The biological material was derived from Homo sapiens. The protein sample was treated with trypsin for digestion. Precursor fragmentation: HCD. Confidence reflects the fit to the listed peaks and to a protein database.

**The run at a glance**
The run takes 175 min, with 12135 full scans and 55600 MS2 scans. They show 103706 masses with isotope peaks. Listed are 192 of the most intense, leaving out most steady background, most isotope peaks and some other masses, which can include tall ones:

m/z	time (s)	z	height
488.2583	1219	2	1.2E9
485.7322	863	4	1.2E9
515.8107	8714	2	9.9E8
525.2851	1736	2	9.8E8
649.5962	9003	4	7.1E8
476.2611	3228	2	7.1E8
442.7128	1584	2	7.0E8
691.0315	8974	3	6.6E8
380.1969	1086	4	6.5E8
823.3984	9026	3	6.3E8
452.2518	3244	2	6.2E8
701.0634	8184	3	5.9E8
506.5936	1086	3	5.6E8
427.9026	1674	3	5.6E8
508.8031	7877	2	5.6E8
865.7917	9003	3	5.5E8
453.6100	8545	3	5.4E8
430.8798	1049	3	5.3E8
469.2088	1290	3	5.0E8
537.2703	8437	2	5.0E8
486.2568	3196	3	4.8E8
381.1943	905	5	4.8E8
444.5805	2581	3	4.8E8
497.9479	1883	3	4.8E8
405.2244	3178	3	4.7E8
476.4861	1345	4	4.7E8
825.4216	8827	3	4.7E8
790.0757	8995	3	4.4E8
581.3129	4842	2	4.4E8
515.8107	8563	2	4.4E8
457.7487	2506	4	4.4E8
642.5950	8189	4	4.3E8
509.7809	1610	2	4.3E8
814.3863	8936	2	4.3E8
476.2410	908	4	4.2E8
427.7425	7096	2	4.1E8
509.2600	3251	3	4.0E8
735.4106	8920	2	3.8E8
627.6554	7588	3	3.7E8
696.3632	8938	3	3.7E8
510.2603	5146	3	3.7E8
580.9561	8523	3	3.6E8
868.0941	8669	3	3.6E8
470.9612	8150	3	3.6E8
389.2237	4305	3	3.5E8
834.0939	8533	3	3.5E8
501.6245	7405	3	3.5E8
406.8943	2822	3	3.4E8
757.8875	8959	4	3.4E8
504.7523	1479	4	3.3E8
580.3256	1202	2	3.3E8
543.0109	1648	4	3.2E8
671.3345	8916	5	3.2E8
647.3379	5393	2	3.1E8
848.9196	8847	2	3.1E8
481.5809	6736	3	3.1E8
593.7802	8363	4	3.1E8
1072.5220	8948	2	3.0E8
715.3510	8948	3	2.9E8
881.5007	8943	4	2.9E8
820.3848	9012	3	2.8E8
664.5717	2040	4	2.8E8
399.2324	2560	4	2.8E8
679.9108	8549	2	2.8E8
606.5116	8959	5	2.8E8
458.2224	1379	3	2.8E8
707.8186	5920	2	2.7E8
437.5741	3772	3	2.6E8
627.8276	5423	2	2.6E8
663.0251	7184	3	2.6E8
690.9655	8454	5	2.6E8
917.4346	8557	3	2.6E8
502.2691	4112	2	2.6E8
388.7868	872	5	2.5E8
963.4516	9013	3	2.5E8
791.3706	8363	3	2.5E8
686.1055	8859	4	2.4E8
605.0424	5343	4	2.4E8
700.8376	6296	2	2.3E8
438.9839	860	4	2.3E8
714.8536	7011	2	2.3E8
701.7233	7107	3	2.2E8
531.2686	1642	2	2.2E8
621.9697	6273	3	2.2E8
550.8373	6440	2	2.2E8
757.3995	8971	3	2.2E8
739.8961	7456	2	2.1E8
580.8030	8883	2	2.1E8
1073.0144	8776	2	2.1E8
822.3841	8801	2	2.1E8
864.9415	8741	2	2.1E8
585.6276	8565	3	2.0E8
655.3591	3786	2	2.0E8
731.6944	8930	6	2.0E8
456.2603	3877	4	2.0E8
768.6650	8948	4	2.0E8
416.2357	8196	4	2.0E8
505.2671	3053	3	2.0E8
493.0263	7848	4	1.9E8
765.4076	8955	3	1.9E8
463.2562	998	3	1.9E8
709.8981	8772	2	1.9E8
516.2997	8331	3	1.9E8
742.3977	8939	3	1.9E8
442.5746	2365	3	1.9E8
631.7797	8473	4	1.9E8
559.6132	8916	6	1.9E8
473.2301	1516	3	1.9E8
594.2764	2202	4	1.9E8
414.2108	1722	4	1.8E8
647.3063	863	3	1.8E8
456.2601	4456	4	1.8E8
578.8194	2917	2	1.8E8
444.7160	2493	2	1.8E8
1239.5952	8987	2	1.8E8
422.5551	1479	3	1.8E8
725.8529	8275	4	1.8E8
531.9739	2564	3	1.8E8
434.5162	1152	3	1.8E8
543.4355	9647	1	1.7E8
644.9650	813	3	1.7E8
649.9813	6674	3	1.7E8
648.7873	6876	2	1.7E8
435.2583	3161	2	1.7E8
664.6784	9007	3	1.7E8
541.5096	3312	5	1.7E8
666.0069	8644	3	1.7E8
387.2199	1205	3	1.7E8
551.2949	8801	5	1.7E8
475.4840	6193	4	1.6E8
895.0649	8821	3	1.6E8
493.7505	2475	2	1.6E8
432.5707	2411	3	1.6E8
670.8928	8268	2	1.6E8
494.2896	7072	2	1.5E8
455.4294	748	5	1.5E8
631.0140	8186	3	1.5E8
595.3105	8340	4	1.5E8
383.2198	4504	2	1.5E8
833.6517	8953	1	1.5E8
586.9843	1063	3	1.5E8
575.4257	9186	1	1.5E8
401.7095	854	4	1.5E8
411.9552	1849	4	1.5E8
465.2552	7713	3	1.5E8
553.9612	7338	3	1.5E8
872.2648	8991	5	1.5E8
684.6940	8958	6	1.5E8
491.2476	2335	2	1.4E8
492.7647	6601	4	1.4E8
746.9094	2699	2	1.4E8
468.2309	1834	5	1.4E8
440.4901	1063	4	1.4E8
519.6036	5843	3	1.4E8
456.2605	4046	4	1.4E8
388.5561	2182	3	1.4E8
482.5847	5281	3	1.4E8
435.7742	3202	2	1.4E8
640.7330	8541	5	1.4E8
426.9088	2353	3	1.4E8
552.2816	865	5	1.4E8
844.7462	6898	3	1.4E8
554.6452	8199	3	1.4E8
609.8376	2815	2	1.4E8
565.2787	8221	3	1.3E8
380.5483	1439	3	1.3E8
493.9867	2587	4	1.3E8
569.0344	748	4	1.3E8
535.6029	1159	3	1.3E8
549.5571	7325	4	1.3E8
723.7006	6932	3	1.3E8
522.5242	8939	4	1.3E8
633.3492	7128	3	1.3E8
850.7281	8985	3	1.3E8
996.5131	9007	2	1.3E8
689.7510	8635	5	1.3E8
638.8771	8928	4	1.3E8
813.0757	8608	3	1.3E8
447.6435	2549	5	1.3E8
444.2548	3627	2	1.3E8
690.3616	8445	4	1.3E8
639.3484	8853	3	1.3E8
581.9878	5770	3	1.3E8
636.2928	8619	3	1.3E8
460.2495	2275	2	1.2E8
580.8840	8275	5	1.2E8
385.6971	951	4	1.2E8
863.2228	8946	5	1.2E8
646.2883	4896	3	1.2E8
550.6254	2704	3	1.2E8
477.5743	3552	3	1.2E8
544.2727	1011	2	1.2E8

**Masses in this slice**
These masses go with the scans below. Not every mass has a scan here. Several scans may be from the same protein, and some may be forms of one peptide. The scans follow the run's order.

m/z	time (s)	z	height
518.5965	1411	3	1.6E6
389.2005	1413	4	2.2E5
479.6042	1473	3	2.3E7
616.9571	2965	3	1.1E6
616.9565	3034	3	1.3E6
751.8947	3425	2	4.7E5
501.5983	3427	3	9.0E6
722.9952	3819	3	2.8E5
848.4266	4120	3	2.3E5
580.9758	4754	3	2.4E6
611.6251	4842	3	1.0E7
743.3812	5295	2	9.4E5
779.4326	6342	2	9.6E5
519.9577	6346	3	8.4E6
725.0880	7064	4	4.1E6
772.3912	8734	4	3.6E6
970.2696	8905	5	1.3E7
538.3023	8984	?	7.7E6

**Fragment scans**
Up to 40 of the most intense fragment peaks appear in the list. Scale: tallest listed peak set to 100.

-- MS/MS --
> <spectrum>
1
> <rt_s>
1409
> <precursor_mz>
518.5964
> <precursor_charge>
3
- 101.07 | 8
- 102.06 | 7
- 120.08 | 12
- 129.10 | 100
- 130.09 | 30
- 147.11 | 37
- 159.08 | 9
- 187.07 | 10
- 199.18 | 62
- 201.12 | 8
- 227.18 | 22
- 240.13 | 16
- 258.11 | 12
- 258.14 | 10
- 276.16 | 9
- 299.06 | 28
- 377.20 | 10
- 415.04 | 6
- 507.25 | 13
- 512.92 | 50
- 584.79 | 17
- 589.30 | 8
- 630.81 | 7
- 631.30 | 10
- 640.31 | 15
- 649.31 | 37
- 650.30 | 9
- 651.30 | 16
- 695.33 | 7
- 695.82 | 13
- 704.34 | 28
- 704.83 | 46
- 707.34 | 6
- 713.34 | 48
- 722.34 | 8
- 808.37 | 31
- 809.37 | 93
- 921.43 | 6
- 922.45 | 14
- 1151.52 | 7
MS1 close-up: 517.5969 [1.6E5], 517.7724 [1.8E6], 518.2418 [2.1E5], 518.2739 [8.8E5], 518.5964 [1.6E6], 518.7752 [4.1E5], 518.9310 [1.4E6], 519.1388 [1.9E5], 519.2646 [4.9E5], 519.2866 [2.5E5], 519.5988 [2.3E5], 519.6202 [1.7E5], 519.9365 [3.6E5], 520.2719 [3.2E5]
Identified fragments: 147.11: y1, 276.16: y2, 377.20: y3, 584.79: y9 2+, 649.31: y10 2+, 713.34: y11 2+, 589.30: b9 2+, 704.34: b11 2+, 129.10: y1-H2O, 130.09: y1-NH3, 258.14: y2-H2O, 640.31: y10-H2O 2+, 704.83: y11-NH3 2+, 240.13: b2-NH3, 120.08: b2-H2O 2+, 630.81: b10-H2O 2+, 631.30: b10-NH3 2+, 695.33: b11-H2O 2+, 695.82: b11-NH3 2+, 512.92: precursor-NH3 3+, 258.11: int(QE), 101.07: Q immonium, 102.06: E immonium
Proposed peptides: {"KQESFC[Carbamidomethyl]RLQTEK": "99%"}
Source protein: GRIP1-associated protein 1 (GRIPAP1, Q4V328)

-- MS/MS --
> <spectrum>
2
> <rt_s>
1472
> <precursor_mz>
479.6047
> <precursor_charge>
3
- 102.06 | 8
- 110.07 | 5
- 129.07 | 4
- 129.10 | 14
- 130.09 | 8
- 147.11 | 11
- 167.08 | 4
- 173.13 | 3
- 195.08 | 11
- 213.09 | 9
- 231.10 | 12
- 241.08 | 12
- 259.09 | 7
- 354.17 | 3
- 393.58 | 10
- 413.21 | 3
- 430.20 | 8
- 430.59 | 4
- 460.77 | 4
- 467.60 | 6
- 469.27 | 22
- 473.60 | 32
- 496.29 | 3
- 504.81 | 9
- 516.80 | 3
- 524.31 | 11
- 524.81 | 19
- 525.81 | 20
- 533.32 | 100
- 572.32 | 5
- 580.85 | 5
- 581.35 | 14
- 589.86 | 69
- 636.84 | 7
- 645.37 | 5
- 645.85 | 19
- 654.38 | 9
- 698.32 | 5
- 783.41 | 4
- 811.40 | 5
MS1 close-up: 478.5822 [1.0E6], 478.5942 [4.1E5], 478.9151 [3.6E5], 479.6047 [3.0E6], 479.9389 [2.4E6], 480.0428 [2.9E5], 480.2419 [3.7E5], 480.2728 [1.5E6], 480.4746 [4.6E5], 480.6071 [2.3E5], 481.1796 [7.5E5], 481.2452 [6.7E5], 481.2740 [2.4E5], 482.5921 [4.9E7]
Identified fragments: 147.11: y1, 413.21: y3, 504.81: y8 2+, 533.32: y9 2+, 589.86: y10 2+, 393.58: y10 3+, 654.38: y11 2+, 259.09: b2, 645.85: b11 2+, 129.10: y1-H2O, 130.09: y1-NH3, 496.29: y8-NH3 2+, 524.31: y9-H2O 2+, 524.81: y9-NH3 2+, 580.85: y10-H2O 2+, 581.35: y10-NH3 2+, 645.37: y11-H2O 2+, 241.08: b2-H2O, 354.17: b3-H2O, 572.32: b10-H2O 2+, 636.84: b11-H2O 2+, 102.06: a1, 231.10: a2, 473.60: precursor-H2O 3+, 129.07: int(GA), 110.07: H immonium
Proposed peptides: {"EELGAVRLRHEK": "99%"}
Source protein: GRIP1-associated protein 1 (GRIPAP1, Q4V328)

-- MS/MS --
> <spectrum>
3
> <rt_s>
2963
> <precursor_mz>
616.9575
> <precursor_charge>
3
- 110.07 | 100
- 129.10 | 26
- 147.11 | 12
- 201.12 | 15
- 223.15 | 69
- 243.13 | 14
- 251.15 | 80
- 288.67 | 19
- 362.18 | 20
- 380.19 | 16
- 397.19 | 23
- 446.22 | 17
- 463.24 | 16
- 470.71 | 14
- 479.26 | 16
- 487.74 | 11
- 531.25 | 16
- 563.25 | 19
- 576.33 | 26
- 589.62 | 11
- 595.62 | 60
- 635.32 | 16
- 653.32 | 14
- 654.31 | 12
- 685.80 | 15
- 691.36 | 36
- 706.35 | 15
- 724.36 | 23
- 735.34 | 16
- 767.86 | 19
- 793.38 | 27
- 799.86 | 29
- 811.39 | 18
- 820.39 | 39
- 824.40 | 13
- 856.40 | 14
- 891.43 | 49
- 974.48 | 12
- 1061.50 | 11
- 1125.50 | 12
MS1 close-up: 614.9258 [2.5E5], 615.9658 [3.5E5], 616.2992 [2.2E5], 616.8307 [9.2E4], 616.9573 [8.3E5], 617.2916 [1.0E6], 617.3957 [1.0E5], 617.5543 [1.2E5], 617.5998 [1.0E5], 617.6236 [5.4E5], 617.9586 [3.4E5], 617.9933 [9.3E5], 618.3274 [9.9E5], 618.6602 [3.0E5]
Identified fragments: 147.11: y1, 463.24: y3, 576.33: y4, 288.67: y4 2+, 691.36: y5, 820.39: y6, 891.43: y7, 446.22: y7 2+, 1125.50: y9, 563.25: y9 2+, 685.80: y12 2+, 735.34: y13 2+, 799.86: y14 2+, 856.40: y15 2+, 251.15: b2, 380.19: b3, 479.26: b4, 653.32: b6, 724.36: b7, 811.39: b8, 129.10: y1-H2O, 974.48: y8-CH4SO, 1061.50: y9-CH4SO, 531.25: y9-CH4SO 2+, 767.86: y14-CH4SO 2+, 824.40: y15-CH4SO 2+, 362.18: b3-H2O, 635.32: b6-H2O, 706.35: b7-H2O, 793.38: b8-H2O, 397.19: b8-H2O 2+, 470.71: b9-H2O 2+, 223.15: a2, 595.62: precursor-CH4SO 3+, 243.13: int(LE), 110.07: H immonium
Proposed peptides: {"HLEVSSASM[Oxidation]AEDLC[Carbamidomethyl]RK": "99%"}
Source protein: GRIP1-associated protein 1 (GRIPAP1, Q4V328)

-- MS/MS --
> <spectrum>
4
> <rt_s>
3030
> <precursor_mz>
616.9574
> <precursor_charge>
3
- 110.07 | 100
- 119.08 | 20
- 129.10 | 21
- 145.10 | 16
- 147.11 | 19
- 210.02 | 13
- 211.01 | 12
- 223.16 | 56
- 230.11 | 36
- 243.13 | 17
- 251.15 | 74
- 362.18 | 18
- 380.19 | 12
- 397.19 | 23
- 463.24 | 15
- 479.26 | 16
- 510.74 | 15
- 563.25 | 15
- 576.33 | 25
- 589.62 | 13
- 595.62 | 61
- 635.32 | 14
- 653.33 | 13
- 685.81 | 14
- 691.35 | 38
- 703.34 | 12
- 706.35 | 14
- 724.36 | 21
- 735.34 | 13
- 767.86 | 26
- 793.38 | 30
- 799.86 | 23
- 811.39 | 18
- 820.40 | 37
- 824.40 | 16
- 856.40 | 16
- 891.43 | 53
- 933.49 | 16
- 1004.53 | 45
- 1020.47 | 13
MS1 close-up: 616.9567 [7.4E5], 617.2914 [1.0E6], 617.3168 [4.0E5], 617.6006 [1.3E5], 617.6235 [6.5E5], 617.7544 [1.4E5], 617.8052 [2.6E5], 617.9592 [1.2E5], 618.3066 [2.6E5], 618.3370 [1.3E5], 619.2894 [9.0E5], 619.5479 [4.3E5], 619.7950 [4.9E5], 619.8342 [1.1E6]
The same precursor as scan 3. Shared peaks include scan 3's y5, y6, y7, y9 2+, y12 2+, y13 2+, y14 2+ and y15 2+.
Identified fragments: 147.11: y1, 463.24: y3, 576.33: y4, 691.35: y5, 820.40: y6, 891.43: y7, 563.25: y9 2+, 685.81: y12 2+, 735.34: y13 2+, 799.86: y14 2+, 856.40: y15 2+, 251.15: b2, 380.19: b3, 479.26: b4, 653.33: b6, 724.36: b7, 811.39: b8, 129.10: y1-H2O, 703.34: y13-CH4SO 2+, 767.86: y14-CH4SO 2+, 824.40: y15-CH4SO 2+, 362.18: b3-H2O, 635.32: b6-H2O, 706.35: b7-H2O, 793.38: b8-H2O, 397.19: b8-H2O 2+, 223.16: a2, 595.62: precursor-CH4SO 3+, 243.13: int(LE), 110.07: H immonium
Proposed peptides: {"HLEVSSASM[Oxidation]AEDLC[Carbamidomethyl]RK": "99%"}
Source protein: GRIP1-associated protein 1 (GRIPAP1, Q4V328)

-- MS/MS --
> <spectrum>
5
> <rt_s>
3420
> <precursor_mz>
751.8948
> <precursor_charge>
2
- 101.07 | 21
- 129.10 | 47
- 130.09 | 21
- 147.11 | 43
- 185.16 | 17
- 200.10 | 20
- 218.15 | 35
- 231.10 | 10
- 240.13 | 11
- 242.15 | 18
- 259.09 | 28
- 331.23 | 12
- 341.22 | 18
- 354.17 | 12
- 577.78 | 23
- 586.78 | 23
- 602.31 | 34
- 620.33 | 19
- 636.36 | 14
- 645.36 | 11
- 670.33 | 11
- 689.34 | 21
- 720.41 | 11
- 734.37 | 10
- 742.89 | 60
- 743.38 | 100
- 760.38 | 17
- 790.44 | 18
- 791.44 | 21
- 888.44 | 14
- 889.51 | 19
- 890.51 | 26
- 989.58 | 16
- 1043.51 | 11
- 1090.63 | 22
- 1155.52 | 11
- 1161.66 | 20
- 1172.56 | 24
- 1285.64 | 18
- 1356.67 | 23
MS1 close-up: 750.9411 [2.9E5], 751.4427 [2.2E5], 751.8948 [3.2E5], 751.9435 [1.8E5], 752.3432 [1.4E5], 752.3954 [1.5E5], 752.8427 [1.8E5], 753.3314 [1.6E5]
Identified fragments: 147.11: y1, 218.15: y2, 331.23: y3, 200.10: b2, 1043.51: b9, 1172.56: b10, 586.78: b10 2+, 1285.64: b11, 1356.67: b12, 129.10: y1-H2O, 130.09: y1-NH3, 1155.52: b10-NH3, 577.78: b10-H2O 2+, 670.33: b12-NH3 2+, 101.07: a1, 742.89: precursor-H2O 2+, 743.38: precursor-NH3 2+, 231.10: int(ET), 242.15: int(LQ), 259.09: int(EE)
Proposed peptides: {"QAETSRLQEELAK": "90%"}
Source protein: GRIP1-associated protein 1 (GRIPAP1, Q4V328)
Likely co-fragmented peptide: VLQATVVAVGSGSKGK (2+), giving 341.22: b3, 620.33: y7, 790.44: y9, 889.51: y10

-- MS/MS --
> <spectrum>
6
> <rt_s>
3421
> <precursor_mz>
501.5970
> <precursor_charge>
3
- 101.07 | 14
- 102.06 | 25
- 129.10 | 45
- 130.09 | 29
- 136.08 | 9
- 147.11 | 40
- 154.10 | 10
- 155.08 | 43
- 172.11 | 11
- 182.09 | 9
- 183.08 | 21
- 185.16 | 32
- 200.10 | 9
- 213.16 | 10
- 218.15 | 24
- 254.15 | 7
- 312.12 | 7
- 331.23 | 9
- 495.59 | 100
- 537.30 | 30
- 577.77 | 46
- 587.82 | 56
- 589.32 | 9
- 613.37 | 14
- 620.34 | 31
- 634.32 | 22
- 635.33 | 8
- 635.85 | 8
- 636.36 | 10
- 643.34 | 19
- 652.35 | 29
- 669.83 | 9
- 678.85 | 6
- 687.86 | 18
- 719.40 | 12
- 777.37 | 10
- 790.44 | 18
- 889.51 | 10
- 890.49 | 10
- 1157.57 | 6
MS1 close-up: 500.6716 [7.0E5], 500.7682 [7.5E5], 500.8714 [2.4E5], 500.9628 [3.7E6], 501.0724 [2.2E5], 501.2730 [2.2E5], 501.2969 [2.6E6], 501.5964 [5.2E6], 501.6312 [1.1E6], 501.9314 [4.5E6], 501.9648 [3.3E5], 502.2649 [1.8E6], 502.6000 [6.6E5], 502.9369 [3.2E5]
Same neutral mass as scan 5, at another charge and at about the same time. The peaks in common include scan 5's b2, y1, y2 and y3.
Identified fragments: 147.11: y1, 218.15: y2, 331.23: y3, 589.32: y5, 537.30: y9 2+, 587.82: y10 2+, 652.35: y11 2+, 687.86: y12 2+, 200.10: b2, 678.85: b12 2+, 129.10: y1-H2O, 130.09: y1-NH3, 643.34: y11-H2O 2+, 182.09: b2-H2O, 183.08: b2-NH3, 312.12: b3-NH3, 577.77: b10-H2O 2+, 634.32: b11-H2O 2+, 669.83: b12-H2O 2+, 101.07: a1, 172.11: a2, 495.59: precursor-H2O 3+, 102.06: E immonium
Proposed peptides: {"QAETSRLQEELAK": "99%"}
Source protein: GRIP1-associated protein 1 (GRIPAP1, Q4V328)
Likely co-fragmented peptide: VLQATVVAVGSGSKGK (3+), giving 213.16: b2, 620.34: y7, 719.40: y8, 790.44: y9, 889.51: y10

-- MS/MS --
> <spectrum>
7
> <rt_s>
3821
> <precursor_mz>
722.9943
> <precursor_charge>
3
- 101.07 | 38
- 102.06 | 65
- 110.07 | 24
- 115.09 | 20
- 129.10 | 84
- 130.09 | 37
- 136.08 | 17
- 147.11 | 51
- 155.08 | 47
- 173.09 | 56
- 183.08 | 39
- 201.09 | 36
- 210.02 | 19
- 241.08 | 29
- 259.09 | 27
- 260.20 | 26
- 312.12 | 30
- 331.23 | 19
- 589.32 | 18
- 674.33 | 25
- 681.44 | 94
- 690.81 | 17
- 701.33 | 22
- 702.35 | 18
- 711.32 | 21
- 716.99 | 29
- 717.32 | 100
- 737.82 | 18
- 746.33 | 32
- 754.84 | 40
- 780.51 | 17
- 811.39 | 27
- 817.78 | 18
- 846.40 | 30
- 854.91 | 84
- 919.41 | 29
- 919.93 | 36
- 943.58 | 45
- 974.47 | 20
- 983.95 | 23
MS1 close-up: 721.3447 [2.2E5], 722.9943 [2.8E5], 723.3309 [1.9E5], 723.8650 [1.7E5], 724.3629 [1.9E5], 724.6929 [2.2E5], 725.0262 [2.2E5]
Identified fragments: 147.11: y1, 260.20: y2, 331.23: y3, 589.32: y5, 690.81: y11 2+, 754.84: y12 2+, 811.39: y13 2+, 854.91: y14 2+, 919.41: y15 2+, 983.95: y16 2+, 201.09: b2, 129.10: y1-H2O, 130.09: y1-NH3, 746.33: y12-NH3 2+, 846.40: y14-NH3 2+, 183.08: b2-H2O, 312.12: b3-H2O, 102.06: a1, 173.09: a2, 716.99: precursor-H2O 3+, 717.32: precursor-NH3 3+, 241.08: int(EE-H2O), 259.09: int(EE), 101.07: Q immonium
Proposed peptides: {"EAEESLQQQQQEQEEALK and a sodium ion in place of a proton (+21.982 Da), position not fixed by the fragments": "90%"}
Source protein: GRIP1-associated protein 1 (GRIPAP1, Q4V328)

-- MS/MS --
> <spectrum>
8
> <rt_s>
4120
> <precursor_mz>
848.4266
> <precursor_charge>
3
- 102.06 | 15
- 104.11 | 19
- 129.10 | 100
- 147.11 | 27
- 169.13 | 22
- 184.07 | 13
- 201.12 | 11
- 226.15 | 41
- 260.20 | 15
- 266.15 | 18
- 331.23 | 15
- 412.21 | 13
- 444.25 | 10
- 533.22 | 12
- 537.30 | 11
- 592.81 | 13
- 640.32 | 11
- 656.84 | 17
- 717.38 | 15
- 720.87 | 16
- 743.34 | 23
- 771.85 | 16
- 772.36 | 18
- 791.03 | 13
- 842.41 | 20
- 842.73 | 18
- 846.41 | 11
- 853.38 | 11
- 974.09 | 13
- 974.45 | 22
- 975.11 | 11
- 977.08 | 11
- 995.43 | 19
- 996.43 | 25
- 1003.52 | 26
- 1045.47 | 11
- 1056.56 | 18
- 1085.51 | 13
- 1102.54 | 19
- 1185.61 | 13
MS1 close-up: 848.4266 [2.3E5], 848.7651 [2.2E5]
Identified fragments: 147.11: y1, 260.20: y2, 331.23: y3, 717.38: y6, 846.41: y7, 1102.54: y9, 1056.56: b9, 592.81: b10 2+, 656.84: b11 2+, 720.87: b12 2+, 129.10: y1-H2O, 1085.51: y9-NH3, 842.41: precursor-NH3 3+, 102.06: E immonium
Proposed peptides: {"RLKEAEESLQQQQQEQEEALK isolated at M+1": "85%"}
Source protein: GRIP1-associated protein 1 (GRIPAP1, Q4V328)

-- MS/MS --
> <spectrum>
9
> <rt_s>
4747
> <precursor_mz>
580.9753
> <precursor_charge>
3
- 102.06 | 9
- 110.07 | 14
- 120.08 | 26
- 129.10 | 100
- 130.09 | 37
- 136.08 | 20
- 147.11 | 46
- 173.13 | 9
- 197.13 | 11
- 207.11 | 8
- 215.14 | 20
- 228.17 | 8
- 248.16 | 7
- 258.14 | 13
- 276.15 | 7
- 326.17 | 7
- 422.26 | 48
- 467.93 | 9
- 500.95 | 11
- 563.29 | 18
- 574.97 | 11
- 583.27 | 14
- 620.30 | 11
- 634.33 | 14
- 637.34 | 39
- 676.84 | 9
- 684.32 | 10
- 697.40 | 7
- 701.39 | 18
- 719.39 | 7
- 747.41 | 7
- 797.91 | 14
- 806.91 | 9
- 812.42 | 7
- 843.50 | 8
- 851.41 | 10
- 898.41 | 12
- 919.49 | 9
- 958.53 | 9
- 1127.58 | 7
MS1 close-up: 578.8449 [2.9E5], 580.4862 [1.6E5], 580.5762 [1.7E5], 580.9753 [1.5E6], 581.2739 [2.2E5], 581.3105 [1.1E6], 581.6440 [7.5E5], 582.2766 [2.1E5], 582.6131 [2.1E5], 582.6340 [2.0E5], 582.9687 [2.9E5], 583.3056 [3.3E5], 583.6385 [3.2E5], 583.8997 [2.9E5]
Identified fragments: 147.11: y1, 276.15: y2, 843.50: y7, 422.26: y7 2+, 958.53: y8, 637.34: y11 2+, 701.39: y12 2+, 467.93: y12 3+, 500.95: y13 3+, 583.27: b5, 684.32: b6, 898.41: b8, 620.30: b11 2+, 676.84: b12 2+, 797.91: b14 2+, 129.10: y1-H2O, 130.09: y1-NH3, 258.14: y2-H2O, 574.97: precursor-H2O 3+, 228.17: int(VK), 102.06: E immonium
Proposed peptides: {"[Gln->pyro-Glu]-QEVKDTVDGQRILEK": "99%"}
Source protein: GRIP1-associated protein 1 (GRIPAP1, Q4V328)

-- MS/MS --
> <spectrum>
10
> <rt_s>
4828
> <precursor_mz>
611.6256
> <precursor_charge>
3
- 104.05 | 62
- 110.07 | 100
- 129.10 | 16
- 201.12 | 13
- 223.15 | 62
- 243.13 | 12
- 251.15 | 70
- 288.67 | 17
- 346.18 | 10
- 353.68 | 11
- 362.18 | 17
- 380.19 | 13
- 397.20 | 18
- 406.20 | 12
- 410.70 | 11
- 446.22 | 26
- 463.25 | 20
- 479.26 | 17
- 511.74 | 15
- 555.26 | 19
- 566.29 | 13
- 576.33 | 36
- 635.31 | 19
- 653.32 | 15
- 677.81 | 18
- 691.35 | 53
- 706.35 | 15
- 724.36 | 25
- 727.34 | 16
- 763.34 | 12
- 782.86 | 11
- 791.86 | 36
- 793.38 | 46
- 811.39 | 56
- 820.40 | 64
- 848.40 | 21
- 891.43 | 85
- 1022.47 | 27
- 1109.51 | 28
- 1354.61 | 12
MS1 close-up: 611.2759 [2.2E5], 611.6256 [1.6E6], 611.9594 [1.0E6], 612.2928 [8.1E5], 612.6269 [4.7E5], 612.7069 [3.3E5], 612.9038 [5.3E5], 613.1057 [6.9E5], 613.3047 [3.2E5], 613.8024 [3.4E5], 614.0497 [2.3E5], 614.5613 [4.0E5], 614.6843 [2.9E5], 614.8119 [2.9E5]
Relative to scan 4, this peptide measures about 16.00 Da lighter. Shared peaks include scan 4's b6, b7, b8, y3, y4, y5, y6 and y7. Moved by the same mass, divided by the ion's charge: scan 4's y9 2+ to 555.26, y12 2+ to 677.81, y13 2+ to 727.34, y14 2+ to 791.86, y15 2+ to 848.40.
Identified fragments: 463.25: y3, 576.33: y4, 288.67: y4 2+, 691.35: y5, 346.18: y5 2+, 820.40: y6, 410.70: y6 2+, 891.43: y7, 446.22: y7 2+, 1022.47: y8, 511.74: y8 2+, 1109.51: y9, 555.26: y9 2+, 1354.61: y12, 677.81: y12 2+, 727.34: y13 2+, 791.86: y14 2+, 848.40: y15 2+, 251.15: b2, 380.19: b3, 479.26: b4, 566.29: b5, 653.32: b6, 724.36: b7, 811.39: b8, 406.20: b8 2+, 129.10: y1-H2O, 782.86: y14-H2O 2+, 362.18: b3-H2O, 635.31: b6-H2O, 706.35: b7-H2O, 353.68: b7-H2O 2+, 793.38: b8-H2O, 397.20: b8-H2O 2+, 223.15: a2, 243.13: int(LE), 104.05: M immonium, 110.07: H immonium
Proposed peptides: {"HLEVSSASMAEDLC[Carbamidomethyl]RK": "99%"}
Source protein: GRIP1-associated protein 1 (GRIPAP1, Q4V328)

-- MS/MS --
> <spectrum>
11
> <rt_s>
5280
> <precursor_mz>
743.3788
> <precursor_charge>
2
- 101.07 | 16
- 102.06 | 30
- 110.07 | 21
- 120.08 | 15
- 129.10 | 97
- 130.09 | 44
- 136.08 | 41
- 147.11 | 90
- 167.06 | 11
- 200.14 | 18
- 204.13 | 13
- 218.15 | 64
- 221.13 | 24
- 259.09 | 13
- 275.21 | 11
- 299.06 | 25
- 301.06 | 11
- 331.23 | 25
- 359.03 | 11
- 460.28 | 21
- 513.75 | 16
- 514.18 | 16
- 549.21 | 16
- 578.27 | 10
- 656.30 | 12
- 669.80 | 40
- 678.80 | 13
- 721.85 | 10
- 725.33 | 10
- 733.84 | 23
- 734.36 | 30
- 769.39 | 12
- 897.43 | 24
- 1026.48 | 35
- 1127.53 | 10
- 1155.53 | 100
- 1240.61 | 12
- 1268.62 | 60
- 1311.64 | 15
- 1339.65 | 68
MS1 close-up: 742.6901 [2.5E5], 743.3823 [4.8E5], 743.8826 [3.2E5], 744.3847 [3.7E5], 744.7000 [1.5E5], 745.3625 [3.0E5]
Compared with scan 6, this peptide measures about 17.03 Da lighter. Shared peaks include that scan's y1, y2 and y3.
Identified fragments: 147.11: y1, 218.15: y2, 331.23: y3, 460.28: y4, 656.30: b6, 769.39: b7, 897.43: b8, 1026.48: b9, 513.75: b9 2+, 1155.53: b10, 578.27: b10 2+, 1268.62: b11, 1339.65: b12, 129.10: y1-H2O, 130.09: y1-NH3, 200.14: y2-H2O, 1127.53: a10, 1240.61: a11, 259.09: int(EE), 101.07: Q immonium, 102.06: E immonium
Proposed peptides: {"[Gln->pyro-Glu]-QAETSRLQEELAK": "98%"}
Source protein: GRIP1-associated protein 1 (GRIPAP1, Q4V328)

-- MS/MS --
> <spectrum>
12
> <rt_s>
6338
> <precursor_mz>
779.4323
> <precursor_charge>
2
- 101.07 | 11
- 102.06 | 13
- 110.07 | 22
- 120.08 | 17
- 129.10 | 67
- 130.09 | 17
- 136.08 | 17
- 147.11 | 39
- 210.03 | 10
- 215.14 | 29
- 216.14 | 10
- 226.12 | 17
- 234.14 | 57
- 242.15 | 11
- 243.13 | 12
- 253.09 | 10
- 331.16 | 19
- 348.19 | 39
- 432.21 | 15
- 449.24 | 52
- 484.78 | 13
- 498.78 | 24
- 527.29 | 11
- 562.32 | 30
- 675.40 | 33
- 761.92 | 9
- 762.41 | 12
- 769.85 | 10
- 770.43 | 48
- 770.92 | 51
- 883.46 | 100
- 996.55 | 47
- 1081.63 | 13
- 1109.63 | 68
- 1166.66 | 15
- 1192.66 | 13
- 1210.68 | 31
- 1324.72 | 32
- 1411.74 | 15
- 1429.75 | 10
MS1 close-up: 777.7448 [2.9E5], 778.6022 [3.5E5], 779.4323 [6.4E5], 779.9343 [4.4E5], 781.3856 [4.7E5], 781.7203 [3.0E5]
Identified fragments: 147.11: y1, 234.14: y2, 348.19: y3, 449.24: y4, 562.32: y5, 675.40: y6, 242.15: b2, 527.29: b4, 883.46: b7, 996.55: b8, 498.78: b8 2+, 1109.63: b9, 1210.68: b10, 1324.72: b11, 129.10: y1-H2O, 130.09: y1-NH3, 216.14: y2-H2O, 331.16: y3-NH3, 432.21: y4-NH3, 1192.66: b10-H2O, 1081.63: a9, 770.43: precursor-H2O 2+, 770.92: precursor-NH3 2+, 215.14: int(LT), 101.07: Q immonium, 102.06: E immonium
Proposed peptides: {"LQERLQDILTNSK": "99%"}
Source protein: GRIP1-associated protein 1 (GRIPAP1, Q4V328)

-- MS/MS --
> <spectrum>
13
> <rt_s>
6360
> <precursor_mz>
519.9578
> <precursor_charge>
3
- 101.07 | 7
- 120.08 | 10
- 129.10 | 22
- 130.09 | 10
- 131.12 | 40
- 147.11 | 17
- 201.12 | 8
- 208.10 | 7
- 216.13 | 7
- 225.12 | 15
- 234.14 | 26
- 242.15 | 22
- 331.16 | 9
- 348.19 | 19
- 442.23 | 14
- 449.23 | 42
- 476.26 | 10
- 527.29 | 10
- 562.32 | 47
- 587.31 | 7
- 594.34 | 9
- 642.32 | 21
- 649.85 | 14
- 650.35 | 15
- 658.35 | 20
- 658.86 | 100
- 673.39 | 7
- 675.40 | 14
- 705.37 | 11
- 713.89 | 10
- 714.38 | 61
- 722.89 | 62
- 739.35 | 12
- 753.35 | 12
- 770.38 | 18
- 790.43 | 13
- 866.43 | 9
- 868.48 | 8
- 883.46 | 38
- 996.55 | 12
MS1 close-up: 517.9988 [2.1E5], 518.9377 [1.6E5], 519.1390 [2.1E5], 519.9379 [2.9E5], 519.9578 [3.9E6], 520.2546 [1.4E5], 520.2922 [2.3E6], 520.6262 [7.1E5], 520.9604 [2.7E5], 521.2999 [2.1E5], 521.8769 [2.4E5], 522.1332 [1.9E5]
The same neutral mass as scan 12, in a different charge state and at about the same time. The peaks in common include scan 12's b7, b8, y1, y2, y3, y4, y5 and y6.
Identified fragments: 147.11: y1, 234.14: y2, 348.19: y3, 449.23: y4, 225.12: y4 2+, 562.32: y5, 675.40: y6, 790.43: y7, 594.34: y10 2+, 658.86: y11 2+, 722.89: y12 2+, 242.15: b2, 527.29: b4, 883.46: b7, 442.23: b7 2+, 996.55: b8, 129.10: y1-H2O, 130.09: y1-NH3, 216.13: y2-H2O, 331.16: y3-NH3, 649.85: y11-H2O 2+, 650.35: y11-NH3 2+, 713.89: y12-H2O 2+, 714.38: y12-NH3 2+, 866.43: b7-NH3, 101.07: Q immonium
Proposed peptides: {"LQERLQDILTNSK": "99%"}
Source protein: GRIP1-associated protein 1 (GRIPAP1, Q4V328)

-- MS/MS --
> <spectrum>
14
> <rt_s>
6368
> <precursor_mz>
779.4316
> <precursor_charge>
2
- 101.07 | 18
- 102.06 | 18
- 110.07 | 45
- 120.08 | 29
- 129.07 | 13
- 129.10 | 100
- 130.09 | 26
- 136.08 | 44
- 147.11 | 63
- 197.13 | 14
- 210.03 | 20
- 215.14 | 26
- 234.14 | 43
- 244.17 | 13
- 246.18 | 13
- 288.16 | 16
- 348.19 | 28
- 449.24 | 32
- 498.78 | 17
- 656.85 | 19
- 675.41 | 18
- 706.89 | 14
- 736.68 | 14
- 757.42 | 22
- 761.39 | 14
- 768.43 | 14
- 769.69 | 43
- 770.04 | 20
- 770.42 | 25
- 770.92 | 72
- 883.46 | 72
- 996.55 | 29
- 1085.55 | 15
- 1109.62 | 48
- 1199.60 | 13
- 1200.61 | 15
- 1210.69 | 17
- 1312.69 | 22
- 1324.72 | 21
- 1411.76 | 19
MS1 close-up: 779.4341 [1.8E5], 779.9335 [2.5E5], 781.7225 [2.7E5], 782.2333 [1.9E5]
Same precursor as scan 12. Shared peaks include scan 12's b9, b10, b11, y1, y2, y3, y4 and y6.
Identified fragments: 147.11: y1, 234.14: y2, 348.19: y3, 449.24: y4, 675.41: y6, 768.43: b6, 883.46: b7, 996.55: b8, 498.78: b8 2+, 1109.62: b9, 1210.69: b10, 1324.72: b11, 1411.76: b12, 129.10: y1-H2O, 130.09: y1-NH3, 770.42: precursor-H2O 2+, 770.92: precursor-NH3 2+, 197.13: int(LT-H2O), 215.14: int(LT), 101.07: Q immonium, 102.06: E immonium
Proposed peptides: {"LQERLQDILTNSK": "99%"}
Source protein: GRIP1-associated protein 1 (GRIPAP1, Q4V328)

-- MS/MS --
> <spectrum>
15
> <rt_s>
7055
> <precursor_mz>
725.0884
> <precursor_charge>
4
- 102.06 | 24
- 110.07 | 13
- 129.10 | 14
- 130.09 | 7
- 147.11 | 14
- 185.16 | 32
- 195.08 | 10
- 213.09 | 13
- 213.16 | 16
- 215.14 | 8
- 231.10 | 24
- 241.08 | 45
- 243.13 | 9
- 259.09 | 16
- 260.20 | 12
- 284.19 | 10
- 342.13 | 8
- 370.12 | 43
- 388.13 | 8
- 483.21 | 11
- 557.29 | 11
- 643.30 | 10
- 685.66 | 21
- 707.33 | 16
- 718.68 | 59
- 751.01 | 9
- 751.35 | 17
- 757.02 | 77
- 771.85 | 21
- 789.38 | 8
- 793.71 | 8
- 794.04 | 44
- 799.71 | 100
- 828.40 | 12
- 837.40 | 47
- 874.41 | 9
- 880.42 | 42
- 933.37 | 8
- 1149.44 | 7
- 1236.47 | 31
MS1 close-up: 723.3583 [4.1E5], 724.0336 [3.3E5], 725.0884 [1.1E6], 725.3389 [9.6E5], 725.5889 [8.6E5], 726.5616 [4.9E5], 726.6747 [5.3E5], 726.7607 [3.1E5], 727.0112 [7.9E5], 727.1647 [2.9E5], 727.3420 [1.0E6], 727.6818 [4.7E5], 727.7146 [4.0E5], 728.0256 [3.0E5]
Identified fragments: 147.11: y1, 260.20: y2, 557.29: y4, 643.30: y10 2+, 707.33: y11 2+, 771.85: y12 2+, 828.40: y13 2+, 685.66: y16 3+, 718.68: y17 3+, 757.02: y18 3+, 799.71: y19 3+, 837.40: y20 3+, 880.42: y21 3+, 259.09: b2, 388.13: b3, 129.10: y1-H2O, 130.09: y1-NH3, 241.08: b2-H2O, 370.12: b3-H2O, 483.21: b4-H2O, 102.06: a1, 231.10: a2, 215.14: int(EL-CO), 243.13: int(EL), 110.07: H immonium
Proposed peptides: {"EEELQDVRDQLEQAQEERDC[Carbamidomethyl]HLK": "99%"}
Source protein: GRIP1-associated protein 1 (GRIPAP1, Q4V328)

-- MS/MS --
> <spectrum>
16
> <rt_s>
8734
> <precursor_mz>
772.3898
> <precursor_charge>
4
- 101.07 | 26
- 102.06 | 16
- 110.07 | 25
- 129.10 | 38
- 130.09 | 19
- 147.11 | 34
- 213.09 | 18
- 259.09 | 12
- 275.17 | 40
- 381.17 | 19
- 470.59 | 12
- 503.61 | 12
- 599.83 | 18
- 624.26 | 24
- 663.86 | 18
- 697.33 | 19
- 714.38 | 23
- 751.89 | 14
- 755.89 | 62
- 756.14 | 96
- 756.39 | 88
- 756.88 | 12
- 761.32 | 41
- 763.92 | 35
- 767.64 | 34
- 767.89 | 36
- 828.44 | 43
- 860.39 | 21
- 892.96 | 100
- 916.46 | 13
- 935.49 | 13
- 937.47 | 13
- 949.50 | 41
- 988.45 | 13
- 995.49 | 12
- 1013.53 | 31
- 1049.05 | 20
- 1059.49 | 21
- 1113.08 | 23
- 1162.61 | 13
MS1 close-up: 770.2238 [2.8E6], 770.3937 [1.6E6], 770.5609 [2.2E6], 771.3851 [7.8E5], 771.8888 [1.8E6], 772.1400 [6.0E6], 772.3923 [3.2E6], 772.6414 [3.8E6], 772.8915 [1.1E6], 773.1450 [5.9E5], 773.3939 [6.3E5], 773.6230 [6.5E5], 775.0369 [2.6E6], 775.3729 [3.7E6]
Identified fragments: 147.11: y1, 275.17: y3, 624.26: y6, 761.32: y7, 381.17: y7 2+, 860.39: y8, 988.45: y9, 1059.49: y10, 599.83: b10 2+, 663.86: b11 2+, 714.38: b12 2+, 763.92: b13 2+, 828.44: b14 2+, 892.96: b15 2+, 949.50: b16 2+, 1013.53: b17 2+, 1049.05: b18 2+, 1113.08: b19 2+, 1162.61: b20 2+, 937.47: b24 3+, 129.10: y1-H2O, 130.09: y1-NH3, 697.33: y7-CH4SO, 995.49: y10-CH4SO, 755.89: precursor-CH4SO 4+, 767.64: precursor-NH3 4+, 259.09: int(EE), 101.07: Q immonium, 102.06: E immonium, 110.07: H immonium, 756.14: precursor-CH4SO 4+ M+1, 756.39: precursor-CH4SO 4+ M+2, 767.89: precursor-NH3 4+ M+1
Proposed peptides: {"ARTRELETLQQTVEELQAQVHSM[Oxidation]DGAK isolated at M+2": "99%"}
Source protein: GRIP1-associated protein 1 (GRIPAP1, Q4V328)

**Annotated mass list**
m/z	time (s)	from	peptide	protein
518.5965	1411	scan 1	KQESFC[Carbamidomethyl]RLQTEK	GRIPAP1
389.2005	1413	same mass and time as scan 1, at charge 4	KQESFC[Carbamidomethyl]RLQTEK	GRIPAP1
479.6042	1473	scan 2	EELGAVRLRHEK	GRIPAP1
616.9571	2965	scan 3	HLEVSSASM[Oxidation]AEDLC[Carbamidomethyl]RK	GRIPAP1
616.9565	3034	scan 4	HLEVSSASM[Oxidation]AEDLC[Carbamidomethyl]RK	GRIPAP1
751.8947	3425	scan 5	QAETSRLQEELAK	GRIPAP1
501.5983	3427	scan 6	QAETSRLQEELAK	GRIPAP1
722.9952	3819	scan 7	EAEESLQQQQQEQEEALK with a sodium ion in place of a proton (+21.982 Da); the site is not settled	GRIPAP1
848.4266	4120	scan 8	RLKEAEESLQQQQQEQEEALK isolated at M+1	GRIPAP1
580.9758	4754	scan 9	[Gln->pyro-Glu]-QEVKDTVDGQRILEK	GRIPAP1
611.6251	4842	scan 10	HLEVSSASMAEDLC[Carbamidomethyl]RK	GRIPAP1
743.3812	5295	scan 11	[Gln->pyro-Glu]-QAETSRLQEELAK	GRIPAP1
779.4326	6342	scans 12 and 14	LQERLQDILTNSK	GRIPAP1
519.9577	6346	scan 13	LQERLQDILTNSK	GRIPAP1
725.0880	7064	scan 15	EEELQDVRDQLEQAQEERDC[Carbamidomethyl]HLK	GRIPAP1
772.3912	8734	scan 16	ARTRELETLQQTVEELQAQVHSM[Oxidation]DGAK isolated at M+2	GRIPAP1
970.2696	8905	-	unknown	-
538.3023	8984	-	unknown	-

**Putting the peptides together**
- Scans 1, 2, 3, 4, 5, 6, 7, 8, 9, 10, 11, 12, 13, 14, 15 and 16: 10 peptides of GRIP1-associated protein 1 (GRIPAP1, Q4V328). These scans cover residues 218-230, 238-249, 449-460, 496-522, 528-548, 562-584, 591-605, 628-640 and 731-746 of its 841 residues.